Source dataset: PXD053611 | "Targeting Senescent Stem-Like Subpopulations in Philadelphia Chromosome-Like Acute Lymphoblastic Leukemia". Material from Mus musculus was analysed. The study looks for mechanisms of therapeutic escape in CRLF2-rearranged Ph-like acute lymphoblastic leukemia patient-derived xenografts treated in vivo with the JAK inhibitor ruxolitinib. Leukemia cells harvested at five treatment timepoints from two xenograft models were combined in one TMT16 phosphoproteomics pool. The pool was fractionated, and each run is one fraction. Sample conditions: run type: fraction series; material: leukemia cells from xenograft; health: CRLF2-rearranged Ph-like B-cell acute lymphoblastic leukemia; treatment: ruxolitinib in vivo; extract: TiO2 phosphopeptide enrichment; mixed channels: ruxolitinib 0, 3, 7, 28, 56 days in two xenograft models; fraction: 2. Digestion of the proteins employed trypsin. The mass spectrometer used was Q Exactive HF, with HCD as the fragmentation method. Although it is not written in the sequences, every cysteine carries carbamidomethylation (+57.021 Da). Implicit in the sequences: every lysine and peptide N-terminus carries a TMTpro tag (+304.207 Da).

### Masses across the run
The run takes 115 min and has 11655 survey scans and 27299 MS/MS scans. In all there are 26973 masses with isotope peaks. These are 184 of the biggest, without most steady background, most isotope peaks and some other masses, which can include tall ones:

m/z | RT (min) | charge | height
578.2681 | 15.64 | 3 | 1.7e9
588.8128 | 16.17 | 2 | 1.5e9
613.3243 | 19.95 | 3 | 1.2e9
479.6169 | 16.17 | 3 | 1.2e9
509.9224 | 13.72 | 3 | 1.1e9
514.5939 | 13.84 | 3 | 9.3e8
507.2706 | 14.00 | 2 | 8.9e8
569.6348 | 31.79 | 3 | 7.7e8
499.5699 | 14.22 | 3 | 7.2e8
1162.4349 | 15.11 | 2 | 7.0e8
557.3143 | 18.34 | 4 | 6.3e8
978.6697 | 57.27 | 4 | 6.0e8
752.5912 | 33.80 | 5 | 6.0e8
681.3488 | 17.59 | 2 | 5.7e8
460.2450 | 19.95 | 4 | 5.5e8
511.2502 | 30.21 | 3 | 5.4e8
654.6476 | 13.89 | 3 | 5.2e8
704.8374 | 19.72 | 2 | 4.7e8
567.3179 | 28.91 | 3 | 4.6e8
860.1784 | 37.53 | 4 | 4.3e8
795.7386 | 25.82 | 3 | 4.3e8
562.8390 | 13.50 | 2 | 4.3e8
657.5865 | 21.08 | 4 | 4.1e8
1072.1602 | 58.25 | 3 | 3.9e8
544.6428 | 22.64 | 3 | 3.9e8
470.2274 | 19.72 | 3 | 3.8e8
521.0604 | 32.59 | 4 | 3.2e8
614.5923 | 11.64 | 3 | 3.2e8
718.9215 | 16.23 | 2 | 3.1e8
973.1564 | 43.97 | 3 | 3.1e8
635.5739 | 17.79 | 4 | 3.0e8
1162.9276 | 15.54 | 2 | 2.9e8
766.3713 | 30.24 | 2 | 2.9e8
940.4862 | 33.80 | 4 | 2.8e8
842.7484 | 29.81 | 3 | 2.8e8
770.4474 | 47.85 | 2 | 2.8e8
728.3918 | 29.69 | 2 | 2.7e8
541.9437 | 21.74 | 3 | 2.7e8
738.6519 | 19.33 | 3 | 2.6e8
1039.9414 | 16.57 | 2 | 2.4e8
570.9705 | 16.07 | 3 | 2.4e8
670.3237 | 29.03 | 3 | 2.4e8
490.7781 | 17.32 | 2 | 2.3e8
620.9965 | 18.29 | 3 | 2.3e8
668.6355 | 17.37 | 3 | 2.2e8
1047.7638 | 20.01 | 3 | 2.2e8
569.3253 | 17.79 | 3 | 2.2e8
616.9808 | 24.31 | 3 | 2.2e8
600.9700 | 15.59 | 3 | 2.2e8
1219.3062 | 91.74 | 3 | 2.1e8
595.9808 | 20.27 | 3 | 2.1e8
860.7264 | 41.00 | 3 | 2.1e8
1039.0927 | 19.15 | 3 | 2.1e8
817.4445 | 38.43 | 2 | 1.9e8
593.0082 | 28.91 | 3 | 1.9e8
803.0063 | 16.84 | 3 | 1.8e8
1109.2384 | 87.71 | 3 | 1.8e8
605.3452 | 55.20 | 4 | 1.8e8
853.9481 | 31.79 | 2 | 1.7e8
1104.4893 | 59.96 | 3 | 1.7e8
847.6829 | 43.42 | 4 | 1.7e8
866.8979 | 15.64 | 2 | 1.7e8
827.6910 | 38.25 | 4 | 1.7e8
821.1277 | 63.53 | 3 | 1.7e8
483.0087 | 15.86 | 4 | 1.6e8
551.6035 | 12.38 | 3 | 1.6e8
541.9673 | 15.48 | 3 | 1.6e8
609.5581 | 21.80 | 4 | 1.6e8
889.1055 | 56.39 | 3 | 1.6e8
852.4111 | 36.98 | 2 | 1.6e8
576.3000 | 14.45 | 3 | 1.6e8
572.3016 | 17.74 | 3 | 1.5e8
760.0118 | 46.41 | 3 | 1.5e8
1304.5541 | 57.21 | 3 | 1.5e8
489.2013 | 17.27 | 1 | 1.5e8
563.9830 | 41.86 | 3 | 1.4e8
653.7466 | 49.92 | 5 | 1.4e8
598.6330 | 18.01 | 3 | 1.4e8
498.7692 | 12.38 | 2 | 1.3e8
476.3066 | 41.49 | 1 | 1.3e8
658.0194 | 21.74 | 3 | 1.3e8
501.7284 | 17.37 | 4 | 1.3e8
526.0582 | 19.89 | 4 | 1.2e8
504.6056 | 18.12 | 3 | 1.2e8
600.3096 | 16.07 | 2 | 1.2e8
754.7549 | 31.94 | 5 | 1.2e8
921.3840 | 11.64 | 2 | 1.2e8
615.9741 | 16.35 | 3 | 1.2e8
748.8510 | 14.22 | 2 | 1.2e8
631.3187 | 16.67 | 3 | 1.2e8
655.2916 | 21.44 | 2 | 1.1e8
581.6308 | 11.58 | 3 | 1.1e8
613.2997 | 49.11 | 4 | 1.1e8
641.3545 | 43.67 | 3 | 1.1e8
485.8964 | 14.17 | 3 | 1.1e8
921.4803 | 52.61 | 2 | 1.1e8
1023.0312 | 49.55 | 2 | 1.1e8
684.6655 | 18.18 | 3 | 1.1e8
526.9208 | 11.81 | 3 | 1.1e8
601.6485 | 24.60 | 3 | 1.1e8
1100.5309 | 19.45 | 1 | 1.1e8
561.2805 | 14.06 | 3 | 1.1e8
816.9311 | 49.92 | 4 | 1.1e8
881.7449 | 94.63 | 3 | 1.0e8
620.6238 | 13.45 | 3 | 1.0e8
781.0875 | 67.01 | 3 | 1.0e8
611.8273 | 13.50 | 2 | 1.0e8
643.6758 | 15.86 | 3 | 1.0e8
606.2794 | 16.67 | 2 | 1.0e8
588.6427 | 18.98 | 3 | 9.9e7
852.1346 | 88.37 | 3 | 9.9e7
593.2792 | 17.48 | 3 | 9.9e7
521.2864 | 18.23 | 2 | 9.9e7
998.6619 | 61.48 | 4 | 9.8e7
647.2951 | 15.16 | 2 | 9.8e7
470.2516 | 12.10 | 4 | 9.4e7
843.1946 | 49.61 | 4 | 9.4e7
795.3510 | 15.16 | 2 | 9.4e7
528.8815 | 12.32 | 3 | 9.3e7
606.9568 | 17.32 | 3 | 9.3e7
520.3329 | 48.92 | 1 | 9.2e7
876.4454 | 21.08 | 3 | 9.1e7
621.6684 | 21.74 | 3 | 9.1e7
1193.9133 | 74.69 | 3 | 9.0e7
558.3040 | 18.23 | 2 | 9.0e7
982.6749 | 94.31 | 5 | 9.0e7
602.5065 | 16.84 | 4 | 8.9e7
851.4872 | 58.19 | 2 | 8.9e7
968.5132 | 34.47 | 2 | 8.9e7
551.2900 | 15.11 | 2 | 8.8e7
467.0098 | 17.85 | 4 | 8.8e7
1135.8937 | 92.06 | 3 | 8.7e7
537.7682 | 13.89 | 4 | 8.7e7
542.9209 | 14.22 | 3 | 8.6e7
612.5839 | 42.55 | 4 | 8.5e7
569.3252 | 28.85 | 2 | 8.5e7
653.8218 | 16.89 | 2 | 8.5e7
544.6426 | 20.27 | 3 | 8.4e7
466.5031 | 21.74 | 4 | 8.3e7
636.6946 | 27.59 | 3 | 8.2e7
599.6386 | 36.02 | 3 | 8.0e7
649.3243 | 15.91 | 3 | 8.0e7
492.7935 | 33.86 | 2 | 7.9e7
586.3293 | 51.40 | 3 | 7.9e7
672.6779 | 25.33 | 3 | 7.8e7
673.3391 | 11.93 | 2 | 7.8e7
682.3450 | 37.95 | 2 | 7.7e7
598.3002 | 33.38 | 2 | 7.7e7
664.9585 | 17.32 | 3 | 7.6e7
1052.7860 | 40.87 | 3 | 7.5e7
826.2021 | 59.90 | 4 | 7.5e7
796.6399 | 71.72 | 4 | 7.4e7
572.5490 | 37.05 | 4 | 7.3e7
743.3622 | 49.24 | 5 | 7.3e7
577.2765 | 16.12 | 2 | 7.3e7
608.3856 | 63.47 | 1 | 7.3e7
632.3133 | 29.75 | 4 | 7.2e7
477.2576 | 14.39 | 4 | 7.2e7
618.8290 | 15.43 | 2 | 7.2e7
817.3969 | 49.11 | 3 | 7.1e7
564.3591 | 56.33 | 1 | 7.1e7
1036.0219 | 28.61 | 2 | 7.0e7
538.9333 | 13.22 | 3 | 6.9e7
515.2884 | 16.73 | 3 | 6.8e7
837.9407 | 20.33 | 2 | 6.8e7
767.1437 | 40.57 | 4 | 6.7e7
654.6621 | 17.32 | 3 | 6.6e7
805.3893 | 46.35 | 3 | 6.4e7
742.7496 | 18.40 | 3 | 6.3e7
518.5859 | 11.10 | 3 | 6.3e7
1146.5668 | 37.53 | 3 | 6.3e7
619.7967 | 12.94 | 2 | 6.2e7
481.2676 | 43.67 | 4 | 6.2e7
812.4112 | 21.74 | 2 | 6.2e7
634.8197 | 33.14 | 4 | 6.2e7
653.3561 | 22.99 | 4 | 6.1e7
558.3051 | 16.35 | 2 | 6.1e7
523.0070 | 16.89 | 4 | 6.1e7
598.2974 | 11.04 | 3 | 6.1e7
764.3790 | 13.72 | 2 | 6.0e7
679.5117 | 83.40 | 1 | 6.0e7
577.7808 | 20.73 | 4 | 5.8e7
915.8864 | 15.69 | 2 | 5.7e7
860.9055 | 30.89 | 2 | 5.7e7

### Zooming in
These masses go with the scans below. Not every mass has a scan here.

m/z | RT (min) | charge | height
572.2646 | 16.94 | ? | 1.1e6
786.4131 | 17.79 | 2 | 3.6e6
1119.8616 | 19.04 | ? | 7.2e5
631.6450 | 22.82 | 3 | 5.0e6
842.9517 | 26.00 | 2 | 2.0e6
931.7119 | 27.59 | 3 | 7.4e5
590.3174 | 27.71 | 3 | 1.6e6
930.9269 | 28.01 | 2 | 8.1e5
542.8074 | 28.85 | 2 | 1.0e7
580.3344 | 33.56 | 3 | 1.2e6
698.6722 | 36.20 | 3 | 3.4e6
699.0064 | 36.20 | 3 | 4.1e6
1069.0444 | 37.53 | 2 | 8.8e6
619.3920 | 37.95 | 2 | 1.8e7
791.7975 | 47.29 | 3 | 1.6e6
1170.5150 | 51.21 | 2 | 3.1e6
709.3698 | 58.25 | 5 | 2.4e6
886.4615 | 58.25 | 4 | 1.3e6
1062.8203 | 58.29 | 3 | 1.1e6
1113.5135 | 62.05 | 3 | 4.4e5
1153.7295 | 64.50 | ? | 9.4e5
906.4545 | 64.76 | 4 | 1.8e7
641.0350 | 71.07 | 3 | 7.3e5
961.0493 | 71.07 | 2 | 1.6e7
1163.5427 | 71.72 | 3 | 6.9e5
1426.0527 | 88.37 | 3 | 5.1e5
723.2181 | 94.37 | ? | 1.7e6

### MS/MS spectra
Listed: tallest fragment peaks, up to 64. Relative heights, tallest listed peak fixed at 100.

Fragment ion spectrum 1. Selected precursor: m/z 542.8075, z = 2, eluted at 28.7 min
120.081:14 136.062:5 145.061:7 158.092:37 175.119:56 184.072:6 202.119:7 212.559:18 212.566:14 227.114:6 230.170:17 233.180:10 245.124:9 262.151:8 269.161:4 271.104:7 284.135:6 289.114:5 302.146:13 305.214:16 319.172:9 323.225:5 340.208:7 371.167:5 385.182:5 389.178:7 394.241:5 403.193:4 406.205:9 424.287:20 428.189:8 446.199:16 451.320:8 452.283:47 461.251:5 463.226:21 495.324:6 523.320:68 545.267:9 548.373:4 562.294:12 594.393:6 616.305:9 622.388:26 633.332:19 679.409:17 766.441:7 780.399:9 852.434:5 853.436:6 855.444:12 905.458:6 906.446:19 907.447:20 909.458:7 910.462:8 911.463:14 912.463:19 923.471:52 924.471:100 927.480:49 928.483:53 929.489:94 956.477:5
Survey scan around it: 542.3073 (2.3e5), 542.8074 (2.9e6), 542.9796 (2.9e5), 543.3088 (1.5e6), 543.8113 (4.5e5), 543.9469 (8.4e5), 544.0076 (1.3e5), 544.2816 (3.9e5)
Proposed peptides:
1) FAVGSGSR	99%
Explained peaks:
175.119,y1
262.151,y2
319.172,y3
406.205,y4
463.226,y5
562.294,y6
633.332,y7
452.283,b1
523.320,b2
622.388,b3
679.409,b4
766.441,b5
158.092,y1-NH3
245.124,y2-NH3
302.146,y3-NH3
389.178,y4-NH3
446.199,y5-NH3
545.267,y6-NH3
616.305,y7-NH3
424.287,a1
495.324,a2
594.393,a3
145.061,int GS
289.114,int GSGS
120.081,Imm-F
305.214,tag ion

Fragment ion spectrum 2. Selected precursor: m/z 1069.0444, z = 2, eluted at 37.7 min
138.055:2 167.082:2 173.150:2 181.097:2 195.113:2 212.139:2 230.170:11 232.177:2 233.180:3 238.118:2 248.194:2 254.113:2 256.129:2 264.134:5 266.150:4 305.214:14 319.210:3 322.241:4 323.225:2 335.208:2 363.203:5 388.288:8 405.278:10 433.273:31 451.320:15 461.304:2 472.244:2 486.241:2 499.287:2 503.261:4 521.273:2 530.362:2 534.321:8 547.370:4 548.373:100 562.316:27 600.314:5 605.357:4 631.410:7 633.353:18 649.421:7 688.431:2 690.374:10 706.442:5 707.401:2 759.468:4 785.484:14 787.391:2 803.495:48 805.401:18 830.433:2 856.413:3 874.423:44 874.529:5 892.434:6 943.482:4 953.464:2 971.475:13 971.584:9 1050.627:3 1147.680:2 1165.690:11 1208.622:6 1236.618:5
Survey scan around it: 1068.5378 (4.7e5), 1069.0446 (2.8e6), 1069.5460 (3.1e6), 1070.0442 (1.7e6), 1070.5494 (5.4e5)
Proposed peptides:
1) QEAGDS(ph)PPPAPGTPK	99%
Explained peaks:
451.320,y1
548.373,y2
649.421,y3
706.442,y4
803.495,y5
874.529,y6
971.584,y7
1165.690,y9
433.273,b1
562.316,b2
633.353,b3
690.374,b4
805.401,b5
530.362,y2-H2O
631.410,y3-H2O
688.431,y4-H2O
785.484,y5-H2O
1050.627,y8-H2O
1147.680,y9-H2O
787.391,b5-H2O
874.423,b6-H3PO4
971.475,b7-H3PO4
1236.618,b10-H3PO4
405.278,a1
534.321,a2
605.357,a3
195.113,int PP
238.118,int PGT-H2O
256.129,int PGT
266.150,int PPA
363.203,int PPPA
521.273,int PPAPGT
305.214,tag ion

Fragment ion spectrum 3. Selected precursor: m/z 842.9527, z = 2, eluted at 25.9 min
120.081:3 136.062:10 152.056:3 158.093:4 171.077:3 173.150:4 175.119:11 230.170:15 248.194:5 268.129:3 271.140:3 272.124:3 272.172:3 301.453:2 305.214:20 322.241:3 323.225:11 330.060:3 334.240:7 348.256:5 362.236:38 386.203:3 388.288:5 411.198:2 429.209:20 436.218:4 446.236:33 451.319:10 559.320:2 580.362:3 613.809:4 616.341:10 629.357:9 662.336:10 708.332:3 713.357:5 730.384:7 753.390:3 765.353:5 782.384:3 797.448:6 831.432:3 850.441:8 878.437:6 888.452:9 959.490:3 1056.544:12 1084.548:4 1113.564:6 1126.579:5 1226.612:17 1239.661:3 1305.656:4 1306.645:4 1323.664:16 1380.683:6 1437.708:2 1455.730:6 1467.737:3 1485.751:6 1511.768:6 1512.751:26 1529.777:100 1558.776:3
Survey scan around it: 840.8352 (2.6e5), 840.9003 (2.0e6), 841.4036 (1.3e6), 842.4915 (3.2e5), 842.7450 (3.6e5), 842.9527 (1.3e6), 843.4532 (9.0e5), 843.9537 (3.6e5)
Proposed peptides:
1) GPP(ox)GPAGTNGIP(ox)GTR	75%
Explained peaks:
175.119,y1
446.236,y4
559.320,y5
616.341,y6
730.384,y7
831.432,y8
888.452,y9
959.490,y10
1056.544,y11
1113.564,y12
1226.612,y13
613.809,y13^2
1323.664,y14
662.336,y14^2
362.236,b1
629.357,b4
797.448,b6
1126.579,b10
1239.661,b11
158.093,y1-NH3
429.209,y4-NH3
713.357,y7-NH3
436.218,y9-NH3^2
1305.656,y14-H2O
1306.645,y14-NH3
334.240,a1
171.077,int P(ox)G
268.129,int PP(ox)G
272.124,int P(ox)GT
386.203,int TNGI
305.214,tag ion

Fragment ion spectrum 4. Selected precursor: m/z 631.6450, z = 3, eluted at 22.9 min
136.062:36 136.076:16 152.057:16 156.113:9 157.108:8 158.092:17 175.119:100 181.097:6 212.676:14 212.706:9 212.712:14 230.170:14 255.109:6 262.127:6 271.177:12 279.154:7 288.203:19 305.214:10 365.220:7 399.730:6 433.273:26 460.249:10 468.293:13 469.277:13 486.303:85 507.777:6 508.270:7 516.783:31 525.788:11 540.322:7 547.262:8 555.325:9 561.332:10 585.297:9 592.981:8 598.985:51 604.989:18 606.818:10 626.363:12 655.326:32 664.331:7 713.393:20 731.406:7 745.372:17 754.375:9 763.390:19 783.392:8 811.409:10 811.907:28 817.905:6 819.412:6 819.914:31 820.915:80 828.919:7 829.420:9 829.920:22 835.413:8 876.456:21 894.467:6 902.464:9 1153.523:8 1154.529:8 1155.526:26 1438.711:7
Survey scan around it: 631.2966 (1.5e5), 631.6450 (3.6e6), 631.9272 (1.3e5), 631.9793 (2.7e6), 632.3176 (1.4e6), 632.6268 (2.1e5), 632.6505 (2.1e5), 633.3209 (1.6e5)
Proposed peptides:
1) QQSDRYSAS(ph)PTLR	99%
Explained peaks:
175.119,y1
288.203,y2
486.303,y4
433.273,b1
561.332,b2
763.390,b4
460.249,b5^2
585.297,b7^2
157.108,y1-H2O
158.092,y1-NH3
271.177,y2-NH3
468.293,y4-H2O
469.277,y4-NH3
555.325,y5-H3PO4
626.363,y6-H3PO4
713.393,y7-H3PO4
876.456,y8-H3PO4
516.783,y9-H3PO4^2
902.464,b5-NH3
655.326,b9-H3PO4^2
754.375,b11-H3PO4^2
598.985,parent-H3PO4^3
136.076,Imm-Y
305.214,tag ion

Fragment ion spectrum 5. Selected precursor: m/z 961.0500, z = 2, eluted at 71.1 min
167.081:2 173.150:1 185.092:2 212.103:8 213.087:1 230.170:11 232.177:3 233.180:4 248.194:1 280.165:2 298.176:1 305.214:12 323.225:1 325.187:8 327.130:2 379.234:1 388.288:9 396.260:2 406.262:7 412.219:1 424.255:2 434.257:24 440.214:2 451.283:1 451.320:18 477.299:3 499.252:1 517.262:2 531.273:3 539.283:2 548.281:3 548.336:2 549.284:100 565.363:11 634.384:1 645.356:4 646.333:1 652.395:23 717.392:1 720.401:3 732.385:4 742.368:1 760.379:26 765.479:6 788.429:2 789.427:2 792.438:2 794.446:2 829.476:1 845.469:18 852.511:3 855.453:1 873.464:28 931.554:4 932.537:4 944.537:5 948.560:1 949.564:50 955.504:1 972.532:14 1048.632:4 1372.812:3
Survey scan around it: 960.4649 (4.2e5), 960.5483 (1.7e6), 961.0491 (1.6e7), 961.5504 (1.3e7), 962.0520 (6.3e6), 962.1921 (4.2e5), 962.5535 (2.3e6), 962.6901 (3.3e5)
Proposed peptides:
1) EDPNLVPSISNK	99%
Explained peaks:
451.320,y1
565.363,y2
652.395,y3
765.479,y4
852.511,y5
949.564,y6
1048.632,y7
1372.812,y10
434.257,b1
549.284,b2
646.333,b3
760.379,b4
873.464,b5
972.532,b6
548.336,y2-NH3
634.384,y3-H2O
931.554,y6-H2O
932.537,y6-NH3
531.273,b2-H2O
742.368,b4-H2O
855.453,b5-H2O
955.504,b6-NH3
406.262,a1
732.385,a4
845.469,a5
944.537,a6
167.081,int PS-H2O
185.092,int PS
212.103,int PN
213.087,int DP
280.165,int PSI-H2O
298.176,int PSI
325.187,int PNL
327.130,int DPN
424.255,int PNLV
440.214,int DPNL
499.252,int PSISN
305.214,tag ion

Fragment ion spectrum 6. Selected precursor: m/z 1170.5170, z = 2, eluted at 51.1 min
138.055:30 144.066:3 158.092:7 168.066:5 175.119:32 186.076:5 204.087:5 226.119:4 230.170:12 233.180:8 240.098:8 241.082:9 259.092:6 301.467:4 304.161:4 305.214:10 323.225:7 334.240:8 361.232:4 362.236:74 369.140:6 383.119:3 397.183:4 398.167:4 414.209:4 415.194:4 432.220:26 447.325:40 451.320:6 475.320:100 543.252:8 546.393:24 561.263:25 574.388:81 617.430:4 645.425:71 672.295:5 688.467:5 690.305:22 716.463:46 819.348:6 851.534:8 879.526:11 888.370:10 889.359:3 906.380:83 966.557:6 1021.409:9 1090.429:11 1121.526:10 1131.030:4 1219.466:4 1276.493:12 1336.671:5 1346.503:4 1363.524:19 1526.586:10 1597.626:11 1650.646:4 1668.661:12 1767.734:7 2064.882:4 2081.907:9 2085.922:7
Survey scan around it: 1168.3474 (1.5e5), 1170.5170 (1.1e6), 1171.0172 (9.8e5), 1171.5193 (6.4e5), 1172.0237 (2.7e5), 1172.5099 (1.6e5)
Proposed peptides:
1) GLVAAYSGES(ph)DSEEEQER	99%
Explained peaks:
175.119,y1
304.161,y2
432.220,y3
561.263,y4
690.305,y5
819.348,y6
906.380,y7
1021.409,y8
362.236,b1
475.320,b2
574.388,b3
645.425,b4
716.463,b5
879.526,b6
966.557,b7
158.092,y1-NH3
414.209,y3-H2O
415.194,y3-NH3
543.252,y4-H2O
672.295,y5-H2O
888.370,y7-H2O
889.359,y7-NH3
1090.429,y9-H3PO4
1219.466,y10-H3PO4
1276.493,y11-H3PO4
1363.524,y12-H3PO4
1526.586,y13-H3PO4
1597.626,y14-H3PO4
1668.661,y15-H3PO4
1767.734,y16-H3PO4
1336.671,b11-H3PO4
334.240,a1
447.325,a2
546.393,a3
617.430,a4
688.467,a5
851.534,a6
1121.526,parent-H3PO4^2
241.082,int EE-H2O
259.092,int EE
305.214,tag ion

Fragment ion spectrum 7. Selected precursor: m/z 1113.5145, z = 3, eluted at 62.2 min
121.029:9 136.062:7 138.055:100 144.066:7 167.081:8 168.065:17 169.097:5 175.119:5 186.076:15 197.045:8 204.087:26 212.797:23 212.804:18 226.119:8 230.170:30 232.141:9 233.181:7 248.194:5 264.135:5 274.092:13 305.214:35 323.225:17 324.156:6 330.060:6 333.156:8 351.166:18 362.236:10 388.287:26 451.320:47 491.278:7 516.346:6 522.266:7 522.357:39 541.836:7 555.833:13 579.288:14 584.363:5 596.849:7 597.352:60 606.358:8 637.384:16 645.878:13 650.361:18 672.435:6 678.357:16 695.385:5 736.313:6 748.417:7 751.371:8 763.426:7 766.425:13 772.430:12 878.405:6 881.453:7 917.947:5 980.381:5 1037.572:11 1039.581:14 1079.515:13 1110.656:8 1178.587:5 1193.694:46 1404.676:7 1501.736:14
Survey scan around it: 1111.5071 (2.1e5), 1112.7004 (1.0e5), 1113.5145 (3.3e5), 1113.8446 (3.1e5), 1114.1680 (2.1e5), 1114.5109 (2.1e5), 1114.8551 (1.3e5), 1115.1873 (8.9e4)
Proposed peptides:
1) GCGVKT(ph)PPSS(ph)PPEVS(ph)EDEDAK	85%
2) GCGVKT(ph)PPS(ph)SPPEVS(ph)EDEDAK	10%
Explained peaks, assuming the first:
451.320,y1
522.357,y2
637.384,y3
766.425,y4
881.453,y5
362.236,b1
522.266,b2
579.288,b3
678.357,b4
1110.656,b5
555.833,b5^2
748.417,y4-H2O
1079.515,y7-H3PO4
1178.587,y8-H3PO4
1404.676,y10-H3PO4
1501.736,y11-H3PO4
751.371,y11-H3PO4^2
1193.694,b6-H3PO4
597.352,b6-H3PO4^2
645.878,b7-H3PO4^2
650.361,a4
324.156,int PPE
305.214,tag ion

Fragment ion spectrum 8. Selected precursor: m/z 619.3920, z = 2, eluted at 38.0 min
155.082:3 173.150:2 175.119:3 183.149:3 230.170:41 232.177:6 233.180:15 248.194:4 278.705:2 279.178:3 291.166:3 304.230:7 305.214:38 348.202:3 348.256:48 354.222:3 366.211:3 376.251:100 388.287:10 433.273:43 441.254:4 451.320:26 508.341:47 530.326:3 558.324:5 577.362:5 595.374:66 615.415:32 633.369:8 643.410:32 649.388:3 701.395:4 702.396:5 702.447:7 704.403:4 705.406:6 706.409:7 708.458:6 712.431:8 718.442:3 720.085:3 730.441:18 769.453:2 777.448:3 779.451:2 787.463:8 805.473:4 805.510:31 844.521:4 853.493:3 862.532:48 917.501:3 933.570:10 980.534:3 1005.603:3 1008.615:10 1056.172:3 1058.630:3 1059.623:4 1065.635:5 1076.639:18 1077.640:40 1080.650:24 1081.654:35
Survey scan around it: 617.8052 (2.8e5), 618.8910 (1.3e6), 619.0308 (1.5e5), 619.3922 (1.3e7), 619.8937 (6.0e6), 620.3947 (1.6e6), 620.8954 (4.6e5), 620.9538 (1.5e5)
Proposed peptides:
1) AGPLSGK	50%
Explained peaks:
451.320,y1
508.341,y2
595.374,y3
708.458,y4
805.510,y5
862.532,y6
376.251,b1
433.273,b2
530.326,b3
643.410,b4
730.441,b5
787.463,b6
577.362,y3-H2O
844.521,y6-H2O
712.431,b5-H2O
769.453,b6-H2O
348.256,a1
615.415,a4
702.447,a5
155.082,int GP
305.214,tag ion

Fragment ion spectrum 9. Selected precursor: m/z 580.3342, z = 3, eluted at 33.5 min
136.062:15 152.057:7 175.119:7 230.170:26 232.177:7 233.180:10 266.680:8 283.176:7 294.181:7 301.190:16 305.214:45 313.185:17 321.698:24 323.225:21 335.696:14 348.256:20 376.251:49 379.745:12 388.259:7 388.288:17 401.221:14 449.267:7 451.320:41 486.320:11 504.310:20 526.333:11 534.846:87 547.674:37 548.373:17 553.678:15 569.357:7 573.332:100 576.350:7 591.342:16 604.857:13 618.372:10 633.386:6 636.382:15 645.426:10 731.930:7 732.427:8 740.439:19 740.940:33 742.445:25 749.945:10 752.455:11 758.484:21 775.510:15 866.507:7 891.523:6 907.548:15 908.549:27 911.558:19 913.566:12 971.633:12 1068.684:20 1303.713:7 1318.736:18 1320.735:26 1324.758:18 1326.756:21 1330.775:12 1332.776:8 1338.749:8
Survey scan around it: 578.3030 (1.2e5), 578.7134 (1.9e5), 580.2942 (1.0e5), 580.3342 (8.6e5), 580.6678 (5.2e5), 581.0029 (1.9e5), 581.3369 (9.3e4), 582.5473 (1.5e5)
Proposed peptides:
1) AQS(ph)PPVPARK	99%
Explained peaks:
451.320,y1
775.510,y4
388.259,y4^2
971.633,y6
486.320,y6^2
1068.684,y7
534.846,y7^2
376.251,b1
504.310,b2
758.484,y4-NH3
379.745,y4-NH3^2
526.333,y7-NH3^2
569.357,y8-H3PO4^2
633.386,y9-H3PO4^2
573.332,b3-H3PO4
866.507,b6-H3PO4
348.256,a1
547.674,parent-H3PO4^3
294.181,int PPV
618.372,int PPVPAR
305.214,tag ion

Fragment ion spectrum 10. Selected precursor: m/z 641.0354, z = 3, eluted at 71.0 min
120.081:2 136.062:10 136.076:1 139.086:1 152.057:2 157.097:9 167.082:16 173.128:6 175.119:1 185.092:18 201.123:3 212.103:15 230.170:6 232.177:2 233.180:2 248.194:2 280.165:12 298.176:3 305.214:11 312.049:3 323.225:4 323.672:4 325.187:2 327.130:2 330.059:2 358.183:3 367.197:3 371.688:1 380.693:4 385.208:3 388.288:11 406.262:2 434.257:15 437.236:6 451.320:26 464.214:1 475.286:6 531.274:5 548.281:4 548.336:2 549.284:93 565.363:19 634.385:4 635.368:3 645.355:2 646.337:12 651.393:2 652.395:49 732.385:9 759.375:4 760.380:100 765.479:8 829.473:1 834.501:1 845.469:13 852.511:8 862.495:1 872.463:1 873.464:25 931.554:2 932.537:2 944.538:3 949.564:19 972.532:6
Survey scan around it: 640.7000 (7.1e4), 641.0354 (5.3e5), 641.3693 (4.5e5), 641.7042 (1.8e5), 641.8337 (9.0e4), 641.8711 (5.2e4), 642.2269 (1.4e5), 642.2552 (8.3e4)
Same neutral mass as scan 5, in a different charge state and at about the same time. Recurring here: that scan's b5, b6, y1, y2, y3, y4, y5 and y6.
Proposed peptides:
1) EDPNLVPSISNK	99%
Explained peaks:
451.320,y1
565.363,y2
652.395,y3
765.479,y4
852.511,y5
949.564,y6
475.286,y6^2
434.257,b1
549.284,b2
646.337,b3
760.380,b4
873.464,b5
972.532,b6
548.336,y2-NH3
634.385,y3-H2O
834.501,y5-H2O
931.554,y6-H2O
932.537,y6-NH3
531.274,b2-H2O
406.262,a1
732.385,a4
845.469,a5
944.538,a6
157.097,int PS-CO
167.082,int PS-H2O
173.128,int SI-CO
185.092,int PS
201.123,int SI
212.103,int PN
280.165,int PSI-H2O
298.176,int PSI
325.187,int PNL
327.130,int DPN
385.208,int PSIS
305.214,tag ion

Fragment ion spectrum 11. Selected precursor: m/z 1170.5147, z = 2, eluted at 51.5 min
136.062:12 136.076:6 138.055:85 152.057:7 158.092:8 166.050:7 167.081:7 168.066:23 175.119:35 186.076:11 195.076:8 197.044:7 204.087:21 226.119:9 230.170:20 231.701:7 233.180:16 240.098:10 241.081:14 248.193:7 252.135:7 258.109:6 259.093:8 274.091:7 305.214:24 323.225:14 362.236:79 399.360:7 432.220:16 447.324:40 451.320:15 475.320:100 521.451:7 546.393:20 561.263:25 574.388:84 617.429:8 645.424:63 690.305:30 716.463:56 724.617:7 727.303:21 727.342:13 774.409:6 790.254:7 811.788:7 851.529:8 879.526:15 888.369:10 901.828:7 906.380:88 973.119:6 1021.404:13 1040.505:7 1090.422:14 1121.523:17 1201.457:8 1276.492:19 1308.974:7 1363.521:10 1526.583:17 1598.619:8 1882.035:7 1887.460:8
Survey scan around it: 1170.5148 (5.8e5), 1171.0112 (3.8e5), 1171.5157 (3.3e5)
The same precursor as scan 6 and at about the same time. Recurring here: that scan's b5, b6, y1, y3, y4, y5, y7 and y8.
Proposed peptides:
1) GLVAAYSGES(ph)DSEEEQER	95%
Explained peaks:
175.119,y1
432.220,y3
561.263,y4
690.305,y5
906.380,y7
1021.404,y8
362.236,b1
475.320,b2
574.388,b3
645.424,b4
716.463,b5
879.526,b6
158.092,y1-NH3
888.369,y7-H2O
1090.422,y9-H3PO4
1276.492,y11-H3PO4
1363.521,y12-H3PO4
1526.583,y13-H3PO4
447.324,a2
546.393,a3
617.429,a4
851.529,a6
1121.523,parent-H3PO4^2
240.098,int EQ-H2O
241.081,int EE-H2O
258.109,int EQ
259.093,int EE
136.076,Imm-Y
305.214,tag ion

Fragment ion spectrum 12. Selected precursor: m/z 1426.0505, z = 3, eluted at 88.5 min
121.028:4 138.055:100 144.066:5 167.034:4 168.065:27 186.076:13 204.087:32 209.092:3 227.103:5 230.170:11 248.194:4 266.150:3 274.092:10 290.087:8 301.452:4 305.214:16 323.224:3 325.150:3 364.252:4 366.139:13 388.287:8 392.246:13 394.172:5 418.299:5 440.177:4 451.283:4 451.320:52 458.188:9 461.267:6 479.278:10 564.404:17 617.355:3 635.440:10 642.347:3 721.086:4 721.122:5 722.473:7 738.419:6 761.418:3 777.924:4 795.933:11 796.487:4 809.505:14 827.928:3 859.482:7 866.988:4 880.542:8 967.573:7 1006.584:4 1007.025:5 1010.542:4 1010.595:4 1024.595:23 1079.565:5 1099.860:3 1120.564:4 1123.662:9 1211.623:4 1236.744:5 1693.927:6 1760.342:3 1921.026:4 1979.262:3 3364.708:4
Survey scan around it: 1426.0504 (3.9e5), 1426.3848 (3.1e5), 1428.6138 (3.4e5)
Proposed peptides:
1) SSPM(ox)TVKS(ph)DDGLSTASSPEPGTSDLVGSASSALK at M+1	35%
2) SSPM(ox)T(ph)VKSDDGLSTASSPEPGTSDLVGSASSALK at M+1	25%
3) SSPM(ox)TVKSDDGLS(ph)TASSPEPGTSDLVGSASSALK at M+1	10%
4) SS(ph)PM(ox)TVKSDDGLSTASSPEPGTSDLVGSASSALK at M+1	5%
Explained peaks, assuming the first:
451.320,y1
564.404,y2
635.440,y3
722.473,y4
809.505,y5
880.542,y6
967.573,y7
1024.595,y8
1123.662,y9
1236.744,y10
1693.927,y15
392.246,b1
479.278,b2
1006.584,y8-H2O
761.418,y13-H2O^2
461.267,b2-H2O
859.482,b6-CH4SO
827.928,b10-H3PO4^2
1007.025,b14-H3PO4^2
364.252,a1
451.283,a2
458.188,int PGTSD
305.214,tag ion

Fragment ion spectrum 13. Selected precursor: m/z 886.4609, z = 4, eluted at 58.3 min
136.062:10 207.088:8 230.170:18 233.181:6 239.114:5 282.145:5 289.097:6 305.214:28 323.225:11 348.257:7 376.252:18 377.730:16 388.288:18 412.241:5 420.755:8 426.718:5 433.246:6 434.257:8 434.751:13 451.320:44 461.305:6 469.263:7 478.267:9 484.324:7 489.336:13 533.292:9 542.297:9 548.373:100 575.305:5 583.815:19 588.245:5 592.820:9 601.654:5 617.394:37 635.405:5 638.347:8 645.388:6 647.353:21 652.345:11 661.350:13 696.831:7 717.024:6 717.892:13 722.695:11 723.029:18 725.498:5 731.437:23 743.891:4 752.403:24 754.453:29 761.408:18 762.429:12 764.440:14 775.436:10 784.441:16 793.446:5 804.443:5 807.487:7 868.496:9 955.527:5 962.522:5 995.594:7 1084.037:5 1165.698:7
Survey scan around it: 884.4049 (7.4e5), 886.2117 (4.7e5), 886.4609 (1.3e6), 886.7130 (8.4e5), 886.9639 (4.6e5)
Proposed peptides:
1) AIQNHSQTHLSPTTCQGIAVLQHS(ph)PK at M+1	99%
Explained peaks:
451.320,y1
548.373,y2
426.718,y4^2
376.252,b1
489.336,b2
617.394,b3
731.437,b4
868.496,b5
434.751,b5^2
955.527,b6
478.267,b6^2
542.297,b7^2
592.820,b8^2
661.350,b9^2
717.892,b10^2
761.408,b11^2
722.695,b17^3
754.453,y4-H3PO4
377.730,y4-H3PO4^2
995.594,y6-H3PO4
1165.698,y8-H3PO4
469.263,b6-H2O^2
533.292,b7-H2O^2
583.815,b8-H2O^2
652.345,b9-H2O^2
752.403,b11-H2O^2
348.257,a1
239.114,int TH
289.097,int CQ
588.245,int PTTCQ
305.214,tag ion
723.029,b17^3 isotope

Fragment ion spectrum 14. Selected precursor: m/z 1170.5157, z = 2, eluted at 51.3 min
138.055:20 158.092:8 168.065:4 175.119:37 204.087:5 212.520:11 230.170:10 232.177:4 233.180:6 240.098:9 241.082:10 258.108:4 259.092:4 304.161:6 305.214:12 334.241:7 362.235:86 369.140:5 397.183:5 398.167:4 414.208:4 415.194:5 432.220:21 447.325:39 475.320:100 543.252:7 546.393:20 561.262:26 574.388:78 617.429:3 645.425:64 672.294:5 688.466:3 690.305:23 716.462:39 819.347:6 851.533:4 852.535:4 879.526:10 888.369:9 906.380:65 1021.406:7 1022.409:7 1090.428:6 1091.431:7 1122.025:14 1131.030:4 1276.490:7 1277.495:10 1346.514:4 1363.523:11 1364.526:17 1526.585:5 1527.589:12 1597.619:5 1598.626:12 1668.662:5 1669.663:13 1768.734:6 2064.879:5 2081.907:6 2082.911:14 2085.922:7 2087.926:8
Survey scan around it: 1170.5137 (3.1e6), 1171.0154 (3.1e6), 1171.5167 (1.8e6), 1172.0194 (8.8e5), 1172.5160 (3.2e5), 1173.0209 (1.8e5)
The same precursor as scan 11 and at about the same time. The peaks in common include scan 11's b5, b6, y1, y3, y4, y5, y7 and y8.
Proposed peptides:
1) GLVAAYSGES(ph)DSEEEQER	85%
2) GLVAAYS(ph)GESDSEEEQER	15%
Explained peaks, assuming the first:
175.119,y1
304.161,y2
432.220,y3
561.262,y4
690.305,y5
819.347,y6
906.380,y7
1021.406,y8
362.235,b1
475.320,b2
574.388,b3
645.425,b4
716.462,b5
879.526,b6
158.092,y1-NH3
414.208,y3-H2O
415.194,y3-NH3
543.252,y4-H2O
672.294,y5-H2O
888.369,y7-H2O
1090.428,y9-H3PO4
1276.490,y11-H3PO4
1363.523,y12-H3PO4
1526.585,y13-H3PO4
1597.619,y14-H3PO4
1668.662,y15-H3PO4
334.241,a1
447.325,a2
546.393,a3
617.429,a4
688.466,a5
851.533,a6
240.098,int EQ-H2O
241.082,int EE-H2O
258.108,int EQ
259.092,int EE
305.214,tag ion
852.535,a6 isotope
1022.409,y8 isotope
1091.431,y9-H3PO4 isotope
1277.495,y11-H3PO4 isotope
1364.526,y12-H3PO4 isotope

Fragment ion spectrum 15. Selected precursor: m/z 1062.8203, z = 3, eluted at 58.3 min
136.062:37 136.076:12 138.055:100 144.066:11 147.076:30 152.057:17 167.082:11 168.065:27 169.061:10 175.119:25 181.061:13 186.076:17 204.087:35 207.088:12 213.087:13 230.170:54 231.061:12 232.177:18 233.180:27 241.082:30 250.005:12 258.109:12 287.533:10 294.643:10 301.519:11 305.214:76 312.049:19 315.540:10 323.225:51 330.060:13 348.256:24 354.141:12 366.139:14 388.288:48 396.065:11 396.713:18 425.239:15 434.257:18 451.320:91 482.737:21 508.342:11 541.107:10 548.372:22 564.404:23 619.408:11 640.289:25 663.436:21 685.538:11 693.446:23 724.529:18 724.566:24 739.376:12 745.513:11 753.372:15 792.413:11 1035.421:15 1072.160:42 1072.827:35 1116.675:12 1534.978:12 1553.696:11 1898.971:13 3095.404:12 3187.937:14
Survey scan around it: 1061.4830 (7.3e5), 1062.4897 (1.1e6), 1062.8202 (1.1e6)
Proposed peptides: none found

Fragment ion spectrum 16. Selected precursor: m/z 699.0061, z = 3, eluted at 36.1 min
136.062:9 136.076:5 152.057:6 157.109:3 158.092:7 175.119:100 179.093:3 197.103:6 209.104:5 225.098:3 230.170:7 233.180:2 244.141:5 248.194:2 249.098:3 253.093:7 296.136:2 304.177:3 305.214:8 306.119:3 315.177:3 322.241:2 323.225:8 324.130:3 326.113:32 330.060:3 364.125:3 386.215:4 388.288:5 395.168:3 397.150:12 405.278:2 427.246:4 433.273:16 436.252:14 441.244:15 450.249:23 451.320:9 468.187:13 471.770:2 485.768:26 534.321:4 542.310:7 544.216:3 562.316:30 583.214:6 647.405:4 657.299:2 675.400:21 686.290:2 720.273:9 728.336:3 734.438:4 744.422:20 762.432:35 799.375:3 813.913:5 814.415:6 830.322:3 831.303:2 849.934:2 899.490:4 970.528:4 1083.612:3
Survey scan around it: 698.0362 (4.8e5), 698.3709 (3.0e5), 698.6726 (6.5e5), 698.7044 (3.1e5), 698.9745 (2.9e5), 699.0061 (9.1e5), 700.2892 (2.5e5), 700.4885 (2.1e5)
Proposed peptides:
1) EAAVSHAGS(ph)M(ox)HRERR at M+1	35%
Explained peaks:
175.119,y1
675.400,b4
762.432,b5
899.490,b6
450.249,b6^2
970.528,b7
485.768,b7^2
157.109,y1-H2O
158.092,y1-NH3
744.422,b5-H2O
441.244,b6-H2O^2
647.405,a4
734.438,a5
197.103,int SH-CO
209.104,int HA
225.098,int SH
296.136,int SHA
305.214,tag ion

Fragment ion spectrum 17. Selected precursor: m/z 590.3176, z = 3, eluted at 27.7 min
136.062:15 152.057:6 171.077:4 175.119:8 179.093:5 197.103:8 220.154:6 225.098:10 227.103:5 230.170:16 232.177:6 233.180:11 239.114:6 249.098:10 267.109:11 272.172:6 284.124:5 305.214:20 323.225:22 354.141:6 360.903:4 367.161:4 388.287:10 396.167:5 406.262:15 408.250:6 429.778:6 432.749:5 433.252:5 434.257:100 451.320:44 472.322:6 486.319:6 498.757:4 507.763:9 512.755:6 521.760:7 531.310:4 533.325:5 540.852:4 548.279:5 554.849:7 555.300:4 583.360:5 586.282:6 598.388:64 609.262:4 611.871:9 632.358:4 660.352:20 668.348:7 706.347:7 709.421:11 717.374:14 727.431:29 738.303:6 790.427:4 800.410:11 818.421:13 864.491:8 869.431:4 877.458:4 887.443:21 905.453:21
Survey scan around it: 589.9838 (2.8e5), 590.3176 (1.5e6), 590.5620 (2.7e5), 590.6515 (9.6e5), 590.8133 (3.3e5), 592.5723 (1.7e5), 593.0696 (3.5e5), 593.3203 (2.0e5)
Proposed peptides:
1) EPEGTSHEFK	99%
Explained peaks:
451.320,y1
598.388,y2
727.431,y3
864.491,y4
432.749,y4^2
555.300,y7^2
668.348,y9^2
434.257,b1
531.310,b2
660.352,b3
717.374,b4
818.421,b5
905.453,b6
521.760,b7^2
586.282,b8^2
709.421,y3-H2O
800.410,b5-H2O
887.443,b6-H2O
512.755,b7-H2O^2
406.262,a1
632.358,a3
790.427,a5
877.458,a6
197.103,int SH-CO
225.098,int SH
227.103,int PE
239.114,int HE-CO
249.098,int HE-H2O
267.109,int HE
284.124,int PEG
354.141,int SHE
609.262,int PEGTSH
305.214,tag ion
433.252,y4^2 isotope

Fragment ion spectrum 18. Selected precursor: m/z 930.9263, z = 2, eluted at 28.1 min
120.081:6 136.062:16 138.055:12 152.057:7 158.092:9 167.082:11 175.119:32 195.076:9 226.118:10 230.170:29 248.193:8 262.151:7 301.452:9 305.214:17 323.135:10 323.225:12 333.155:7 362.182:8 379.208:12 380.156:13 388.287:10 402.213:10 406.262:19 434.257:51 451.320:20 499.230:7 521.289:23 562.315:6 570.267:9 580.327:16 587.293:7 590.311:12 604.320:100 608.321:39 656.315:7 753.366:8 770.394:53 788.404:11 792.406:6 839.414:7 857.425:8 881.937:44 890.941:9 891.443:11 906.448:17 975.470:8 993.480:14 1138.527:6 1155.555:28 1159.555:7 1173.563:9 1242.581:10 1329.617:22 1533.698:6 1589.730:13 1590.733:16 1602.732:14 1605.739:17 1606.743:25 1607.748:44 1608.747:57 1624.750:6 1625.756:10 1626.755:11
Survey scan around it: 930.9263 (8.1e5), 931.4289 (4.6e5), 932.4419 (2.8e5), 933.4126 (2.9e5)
Proposed peptides:
1) ESSPSNSPS(ph)PQGFR	95%
Explained peaks:
175.119,y1
379.208,y3
604.320,y5
434.257,b1
521.289,b2
608.321,b3
792.406,b5
906.448,b6
993.480,b7
158.092,y1-NH3
362.182,y3-NH3
587.293,y5-NH3
770.394,y7-H3PO4
857.425,y8-H3PO4
1155.555,y11-H3PO4
1242.581,y12-H3PO4
1329.617,y13-H3PO4
590.311,b3-H2O
975.470,b7-H2O
1159.555,b9-H3PO4
406.262,a1
580.327,a3
881.937,parent-H3PO4^2
226.118,int PQ
333.155,int QGF
120.081,Imm-F
305.214,tag ion

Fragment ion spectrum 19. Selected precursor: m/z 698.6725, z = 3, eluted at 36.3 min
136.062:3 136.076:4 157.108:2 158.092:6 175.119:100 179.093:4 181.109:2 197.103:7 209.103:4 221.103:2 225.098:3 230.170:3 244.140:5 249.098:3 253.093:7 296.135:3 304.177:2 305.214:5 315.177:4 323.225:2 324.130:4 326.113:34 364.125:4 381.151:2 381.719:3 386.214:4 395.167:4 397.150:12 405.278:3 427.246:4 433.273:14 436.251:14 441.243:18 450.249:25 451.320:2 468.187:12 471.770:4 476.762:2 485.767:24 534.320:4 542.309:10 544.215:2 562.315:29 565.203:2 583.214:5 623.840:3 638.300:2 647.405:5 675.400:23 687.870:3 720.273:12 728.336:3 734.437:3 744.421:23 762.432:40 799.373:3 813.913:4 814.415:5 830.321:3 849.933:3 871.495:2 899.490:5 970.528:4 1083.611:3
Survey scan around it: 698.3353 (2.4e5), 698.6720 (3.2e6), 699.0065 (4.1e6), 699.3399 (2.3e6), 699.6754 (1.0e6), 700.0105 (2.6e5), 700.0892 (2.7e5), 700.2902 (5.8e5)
Proposed peptides:
1) EAAVSHAGS(ph)M(ox)HRERR	90%
Explained peaks:
175.119,y1
675.400,b4
762.432,b5
899.490,b6
450.249,b6^2
970.528,b7
485.767,b7^2
157.108,y1-H2O
158.092,y1-NH3
744.421,b5-H2O
441.243,b6-H2O^2
476.762,b7-H2O^2
647.405,a4
734.437,a5
871.495,a6
181.109,int HA-CO
197.103,int SH-CO
209.103,int HA
225.098,int SH
296.135,int SHA
305.214,tag ion

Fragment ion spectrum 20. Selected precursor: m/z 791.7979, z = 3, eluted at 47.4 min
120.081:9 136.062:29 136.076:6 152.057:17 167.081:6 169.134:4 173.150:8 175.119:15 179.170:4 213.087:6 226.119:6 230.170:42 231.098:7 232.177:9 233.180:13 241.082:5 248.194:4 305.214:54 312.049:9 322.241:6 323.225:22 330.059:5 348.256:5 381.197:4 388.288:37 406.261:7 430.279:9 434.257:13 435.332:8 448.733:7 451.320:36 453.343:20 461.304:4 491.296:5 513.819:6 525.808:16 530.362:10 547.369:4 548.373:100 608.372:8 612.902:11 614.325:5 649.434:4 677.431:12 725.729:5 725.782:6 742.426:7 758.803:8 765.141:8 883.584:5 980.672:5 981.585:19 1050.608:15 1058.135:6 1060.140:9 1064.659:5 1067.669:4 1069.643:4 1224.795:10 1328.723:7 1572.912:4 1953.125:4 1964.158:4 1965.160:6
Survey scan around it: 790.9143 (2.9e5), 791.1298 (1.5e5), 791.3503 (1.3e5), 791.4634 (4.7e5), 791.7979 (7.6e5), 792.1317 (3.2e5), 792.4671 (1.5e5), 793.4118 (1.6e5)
Proposed peptides:
1) EKDS(ph)PFKPK at M+1	99%
Explained peaks:
451.320,y1
548.373,y2
980.672,y3
1224.795,y5
612.902,y5^2
434.257,b1
981.585,b3
491.296,b3^2
530.362,y2-H2O
1050.608,b4-H3PO4
525.808,b4-H3PO4^2
406.261,a1
758.803,parent-H3PO4^3
677.431,int PFK
120.081,Imm-F
305.214,tag ion

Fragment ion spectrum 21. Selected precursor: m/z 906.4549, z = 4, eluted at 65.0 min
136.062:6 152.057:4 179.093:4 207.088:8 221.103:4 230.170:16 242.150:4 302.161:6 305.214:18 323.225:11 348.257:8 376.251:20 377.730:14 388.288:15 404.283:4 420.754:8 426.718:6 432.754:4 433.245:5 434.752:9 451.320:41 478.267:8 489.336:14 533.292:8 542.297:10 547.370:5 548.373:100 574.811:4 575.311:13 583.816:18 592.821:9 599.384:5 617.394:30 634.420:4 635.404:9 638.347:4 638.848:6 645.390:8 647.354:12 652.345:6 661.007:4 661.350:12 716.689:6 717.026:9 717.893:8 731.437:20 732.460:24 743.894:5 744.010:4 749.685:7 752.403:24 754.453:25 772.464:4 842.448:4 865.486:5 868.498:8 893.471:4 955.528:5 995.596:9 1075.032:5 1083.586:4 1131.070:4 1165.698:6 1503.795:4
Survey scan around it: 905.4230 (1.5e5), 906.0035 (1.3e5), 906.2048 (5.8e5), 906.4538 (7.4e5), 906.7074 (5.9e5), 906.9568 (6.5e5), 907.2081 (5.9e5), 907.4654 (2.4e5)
Proposed peptides:
1) AIQNHSQTHLS(ph)PTTCQGIAVLQHS(ph)PK at M+1	95%
Explained peaks:
451.320,y1
548.373,y2
426.718,y4^2
376.251,b1
489.336,b2
617.394,b3
731.437,b4
868.498,b5
434.752,b5^2
955.528,b6
478.267,b6^2
1083.586,b7
542.297,b7^2
592.821,b8^2
661.350,b9^2
717.893,b10^2
754.453,y4-H3PO4
377.730,y4-H3PO4^2
995.596,y6-H3PO4
1165.698,y8-H3PO4
599.384,b3-H2O
533.292,b7-H2O^2
583.816,b8-H2O^2
652.345,b9-H2O^2
1503.795,b11-H3PO4
752.403,b11-H3PO4^2
1131.070,b18-H3PO4^2
348.257,a1
242.150,int IQ
305.214,tag ion

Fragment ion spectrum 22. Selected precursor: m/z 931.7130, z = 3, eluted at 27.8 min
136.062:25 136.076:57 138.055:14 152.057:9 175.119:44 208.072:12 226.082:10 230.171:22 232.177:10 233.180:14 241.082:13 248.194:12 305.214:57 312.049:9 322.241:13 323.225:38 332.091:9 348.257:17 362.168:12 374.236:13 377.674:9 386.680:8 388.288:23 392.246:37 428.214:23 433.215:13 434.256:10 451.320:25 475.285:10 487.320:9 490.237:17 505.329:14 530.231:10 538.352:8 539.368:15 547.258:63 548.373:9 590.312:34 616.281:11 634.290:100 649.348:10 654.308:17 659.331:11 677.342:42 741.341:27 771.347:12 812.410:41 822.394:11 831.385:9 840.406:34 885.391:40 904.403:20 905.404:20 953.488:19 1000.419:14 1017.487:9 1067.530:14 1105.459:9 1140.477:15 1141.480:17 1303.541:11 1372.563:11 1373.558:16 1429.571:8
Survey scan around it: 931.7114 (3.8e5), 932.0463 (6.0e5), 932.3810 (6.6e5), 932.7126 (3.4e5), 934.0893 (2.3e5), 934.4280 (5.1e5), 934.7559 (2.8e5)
Proposed peptides:
1) SM(ox)DSYLNQS(ph)YGM(ox)DNHSGGGGGSR	70%
2) SM(ox)DSYLNQSY(ph)GM(ox)DNHSGGGGGSR	25%
Explained peaks, assuming the first:
175.119,y1
433.215,y5
490.237,y6
547.258,y7
634.290,y8
771.347,y9
885.391,y10
1000.419,y11
392.246,b1
654.308,b3
741.341,b4
904.403,b5
1017.487,b6
530.231,y7-NH3
616.281,y8-H2O
1140.477,y13-CH4SO
1303.541,y14-CH4SO
475.285,b2-CH4SO
590.312,b3-CH4SO
677.342,b4-CH4SO
840.406,b5-CH4SO
953.488,b6-CH4SO
1067.530,b7-CH4SO
136.076,Imm-Y
305.214,tag ion
905.404,b5 isotope
1141.480,y13-CH4SO isotope

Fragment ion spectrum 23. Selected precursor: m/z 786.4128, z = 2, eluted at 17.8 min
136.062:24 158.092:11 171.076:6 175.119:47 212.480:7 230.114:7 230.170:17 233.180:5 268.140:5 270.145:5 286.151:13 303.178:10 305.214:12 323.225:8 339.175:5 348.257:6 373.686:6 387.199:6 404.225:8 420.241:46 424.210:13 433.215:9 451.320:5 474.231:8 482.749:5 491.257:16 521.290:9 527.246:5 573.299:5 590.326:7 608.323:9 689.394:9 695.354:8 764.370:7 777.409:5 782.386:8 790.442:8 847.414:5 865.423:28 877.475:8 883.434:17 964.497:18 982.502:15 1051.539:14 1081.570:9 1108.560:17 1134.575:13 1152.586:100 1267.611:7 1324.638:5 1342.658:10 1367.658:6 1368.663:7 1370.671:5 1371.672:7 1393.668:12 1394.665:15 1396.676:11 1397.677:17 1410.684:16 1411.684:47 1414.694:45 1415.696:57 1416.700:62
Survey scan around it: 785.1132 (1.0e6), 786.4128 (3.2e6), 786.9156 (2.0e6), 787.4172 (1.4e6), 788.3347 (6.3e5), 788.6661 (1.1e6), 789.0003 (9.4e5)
Proposed peptides:
1) DTSSSTVVSTQR	99%
Explained peaks:
175.119,y1
303.178,y2
404.225,y3
491.257,y4
590.326,y5
689.394,y6
790.442,y7
877.475,y8
1051.539,y10
1152.586,y11
420.241,b1
521.290,b2
608.323,b3
695.354,b4
782.386,b5
883.434,b6
982.502,b7
1081.570,b8
158.092,y1-NH3
286.151,y2-NH3
387.199,y3-NH3
474.231,y4-NH3
573.299,y5-NH3
1134.575,y11-H2O
764.370,b5-H2O
865.423,b6-H2O
777.409,parent-H2O^2
230.114,int TQ
305.214,tag ion

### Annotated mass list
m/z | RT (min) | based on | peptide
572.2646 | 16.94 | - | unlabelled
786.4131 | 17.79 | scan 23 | DTSSSTVVSTQR
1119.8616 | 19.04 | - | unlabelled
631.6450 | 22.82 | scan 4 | QQSDRYSAS(ph)PTLR
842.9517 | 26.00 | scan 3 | GPP(ox)GPAGTNGIP(ox)GTR (uncertain)
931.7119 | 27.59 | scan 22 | SM(ox)DSYLNQS(ph)YGM(ox)DNHSGGGGGSR (site uncertain)
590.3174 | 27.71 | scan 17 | EPEGTSHEFK
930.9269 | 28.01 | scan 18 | ESSPSNSPS(ph)PQGFR
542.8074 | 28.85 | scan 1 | FAVGSGSR
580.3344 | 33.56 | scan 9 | AQS(ph)PPVPARK
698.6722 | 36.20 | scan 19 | EAAVSHAGS(ph)M(ox)HRERR
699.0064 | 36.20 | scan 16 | EAAVSHAGS(ph)M(ox)HRERR at M+1 (only a guess)
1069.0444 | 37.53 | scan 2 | QEAGDS(ph)PPPAPGTPK
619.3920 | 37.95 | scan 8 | AGPLSGK (uncertain)
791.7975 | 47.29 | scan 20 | EKDS(ph)PFKPK at M+1
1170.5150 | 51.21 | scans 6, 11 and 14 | GLVAAYSGES(ph)DSEEEQER
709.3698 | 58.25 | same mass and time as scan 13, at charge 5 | AIQNHSQTHLSPTTCQGIAVLQHS(ph)PK at M+1
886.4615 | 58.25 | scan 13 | AIQNHSQTHLSPTTCQGIAVLQHS(ph)PK at M+1
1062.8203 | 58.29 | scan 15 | unlabelled
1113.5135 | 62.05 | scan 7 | GCGVKT(ph)PPSS(ph)PPEVS(ph)EDEDAK (site uncertain)
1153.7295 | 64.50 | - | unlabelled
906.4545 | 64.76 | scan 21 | AIQNHSQTHLS(ph)PTTCQGIAVLQHS(ph)PK at M+1
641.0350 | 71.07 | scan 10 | EDPNLVPSISNK
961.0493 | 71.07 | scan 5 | EDPNLVPSISNK
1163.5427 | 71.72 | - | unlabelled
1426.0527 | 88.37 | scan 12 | SSPM(ox)TVKS(ph)DDGLSTASSPEPGTSDLVGSASSALK at M+1 (only a guess)
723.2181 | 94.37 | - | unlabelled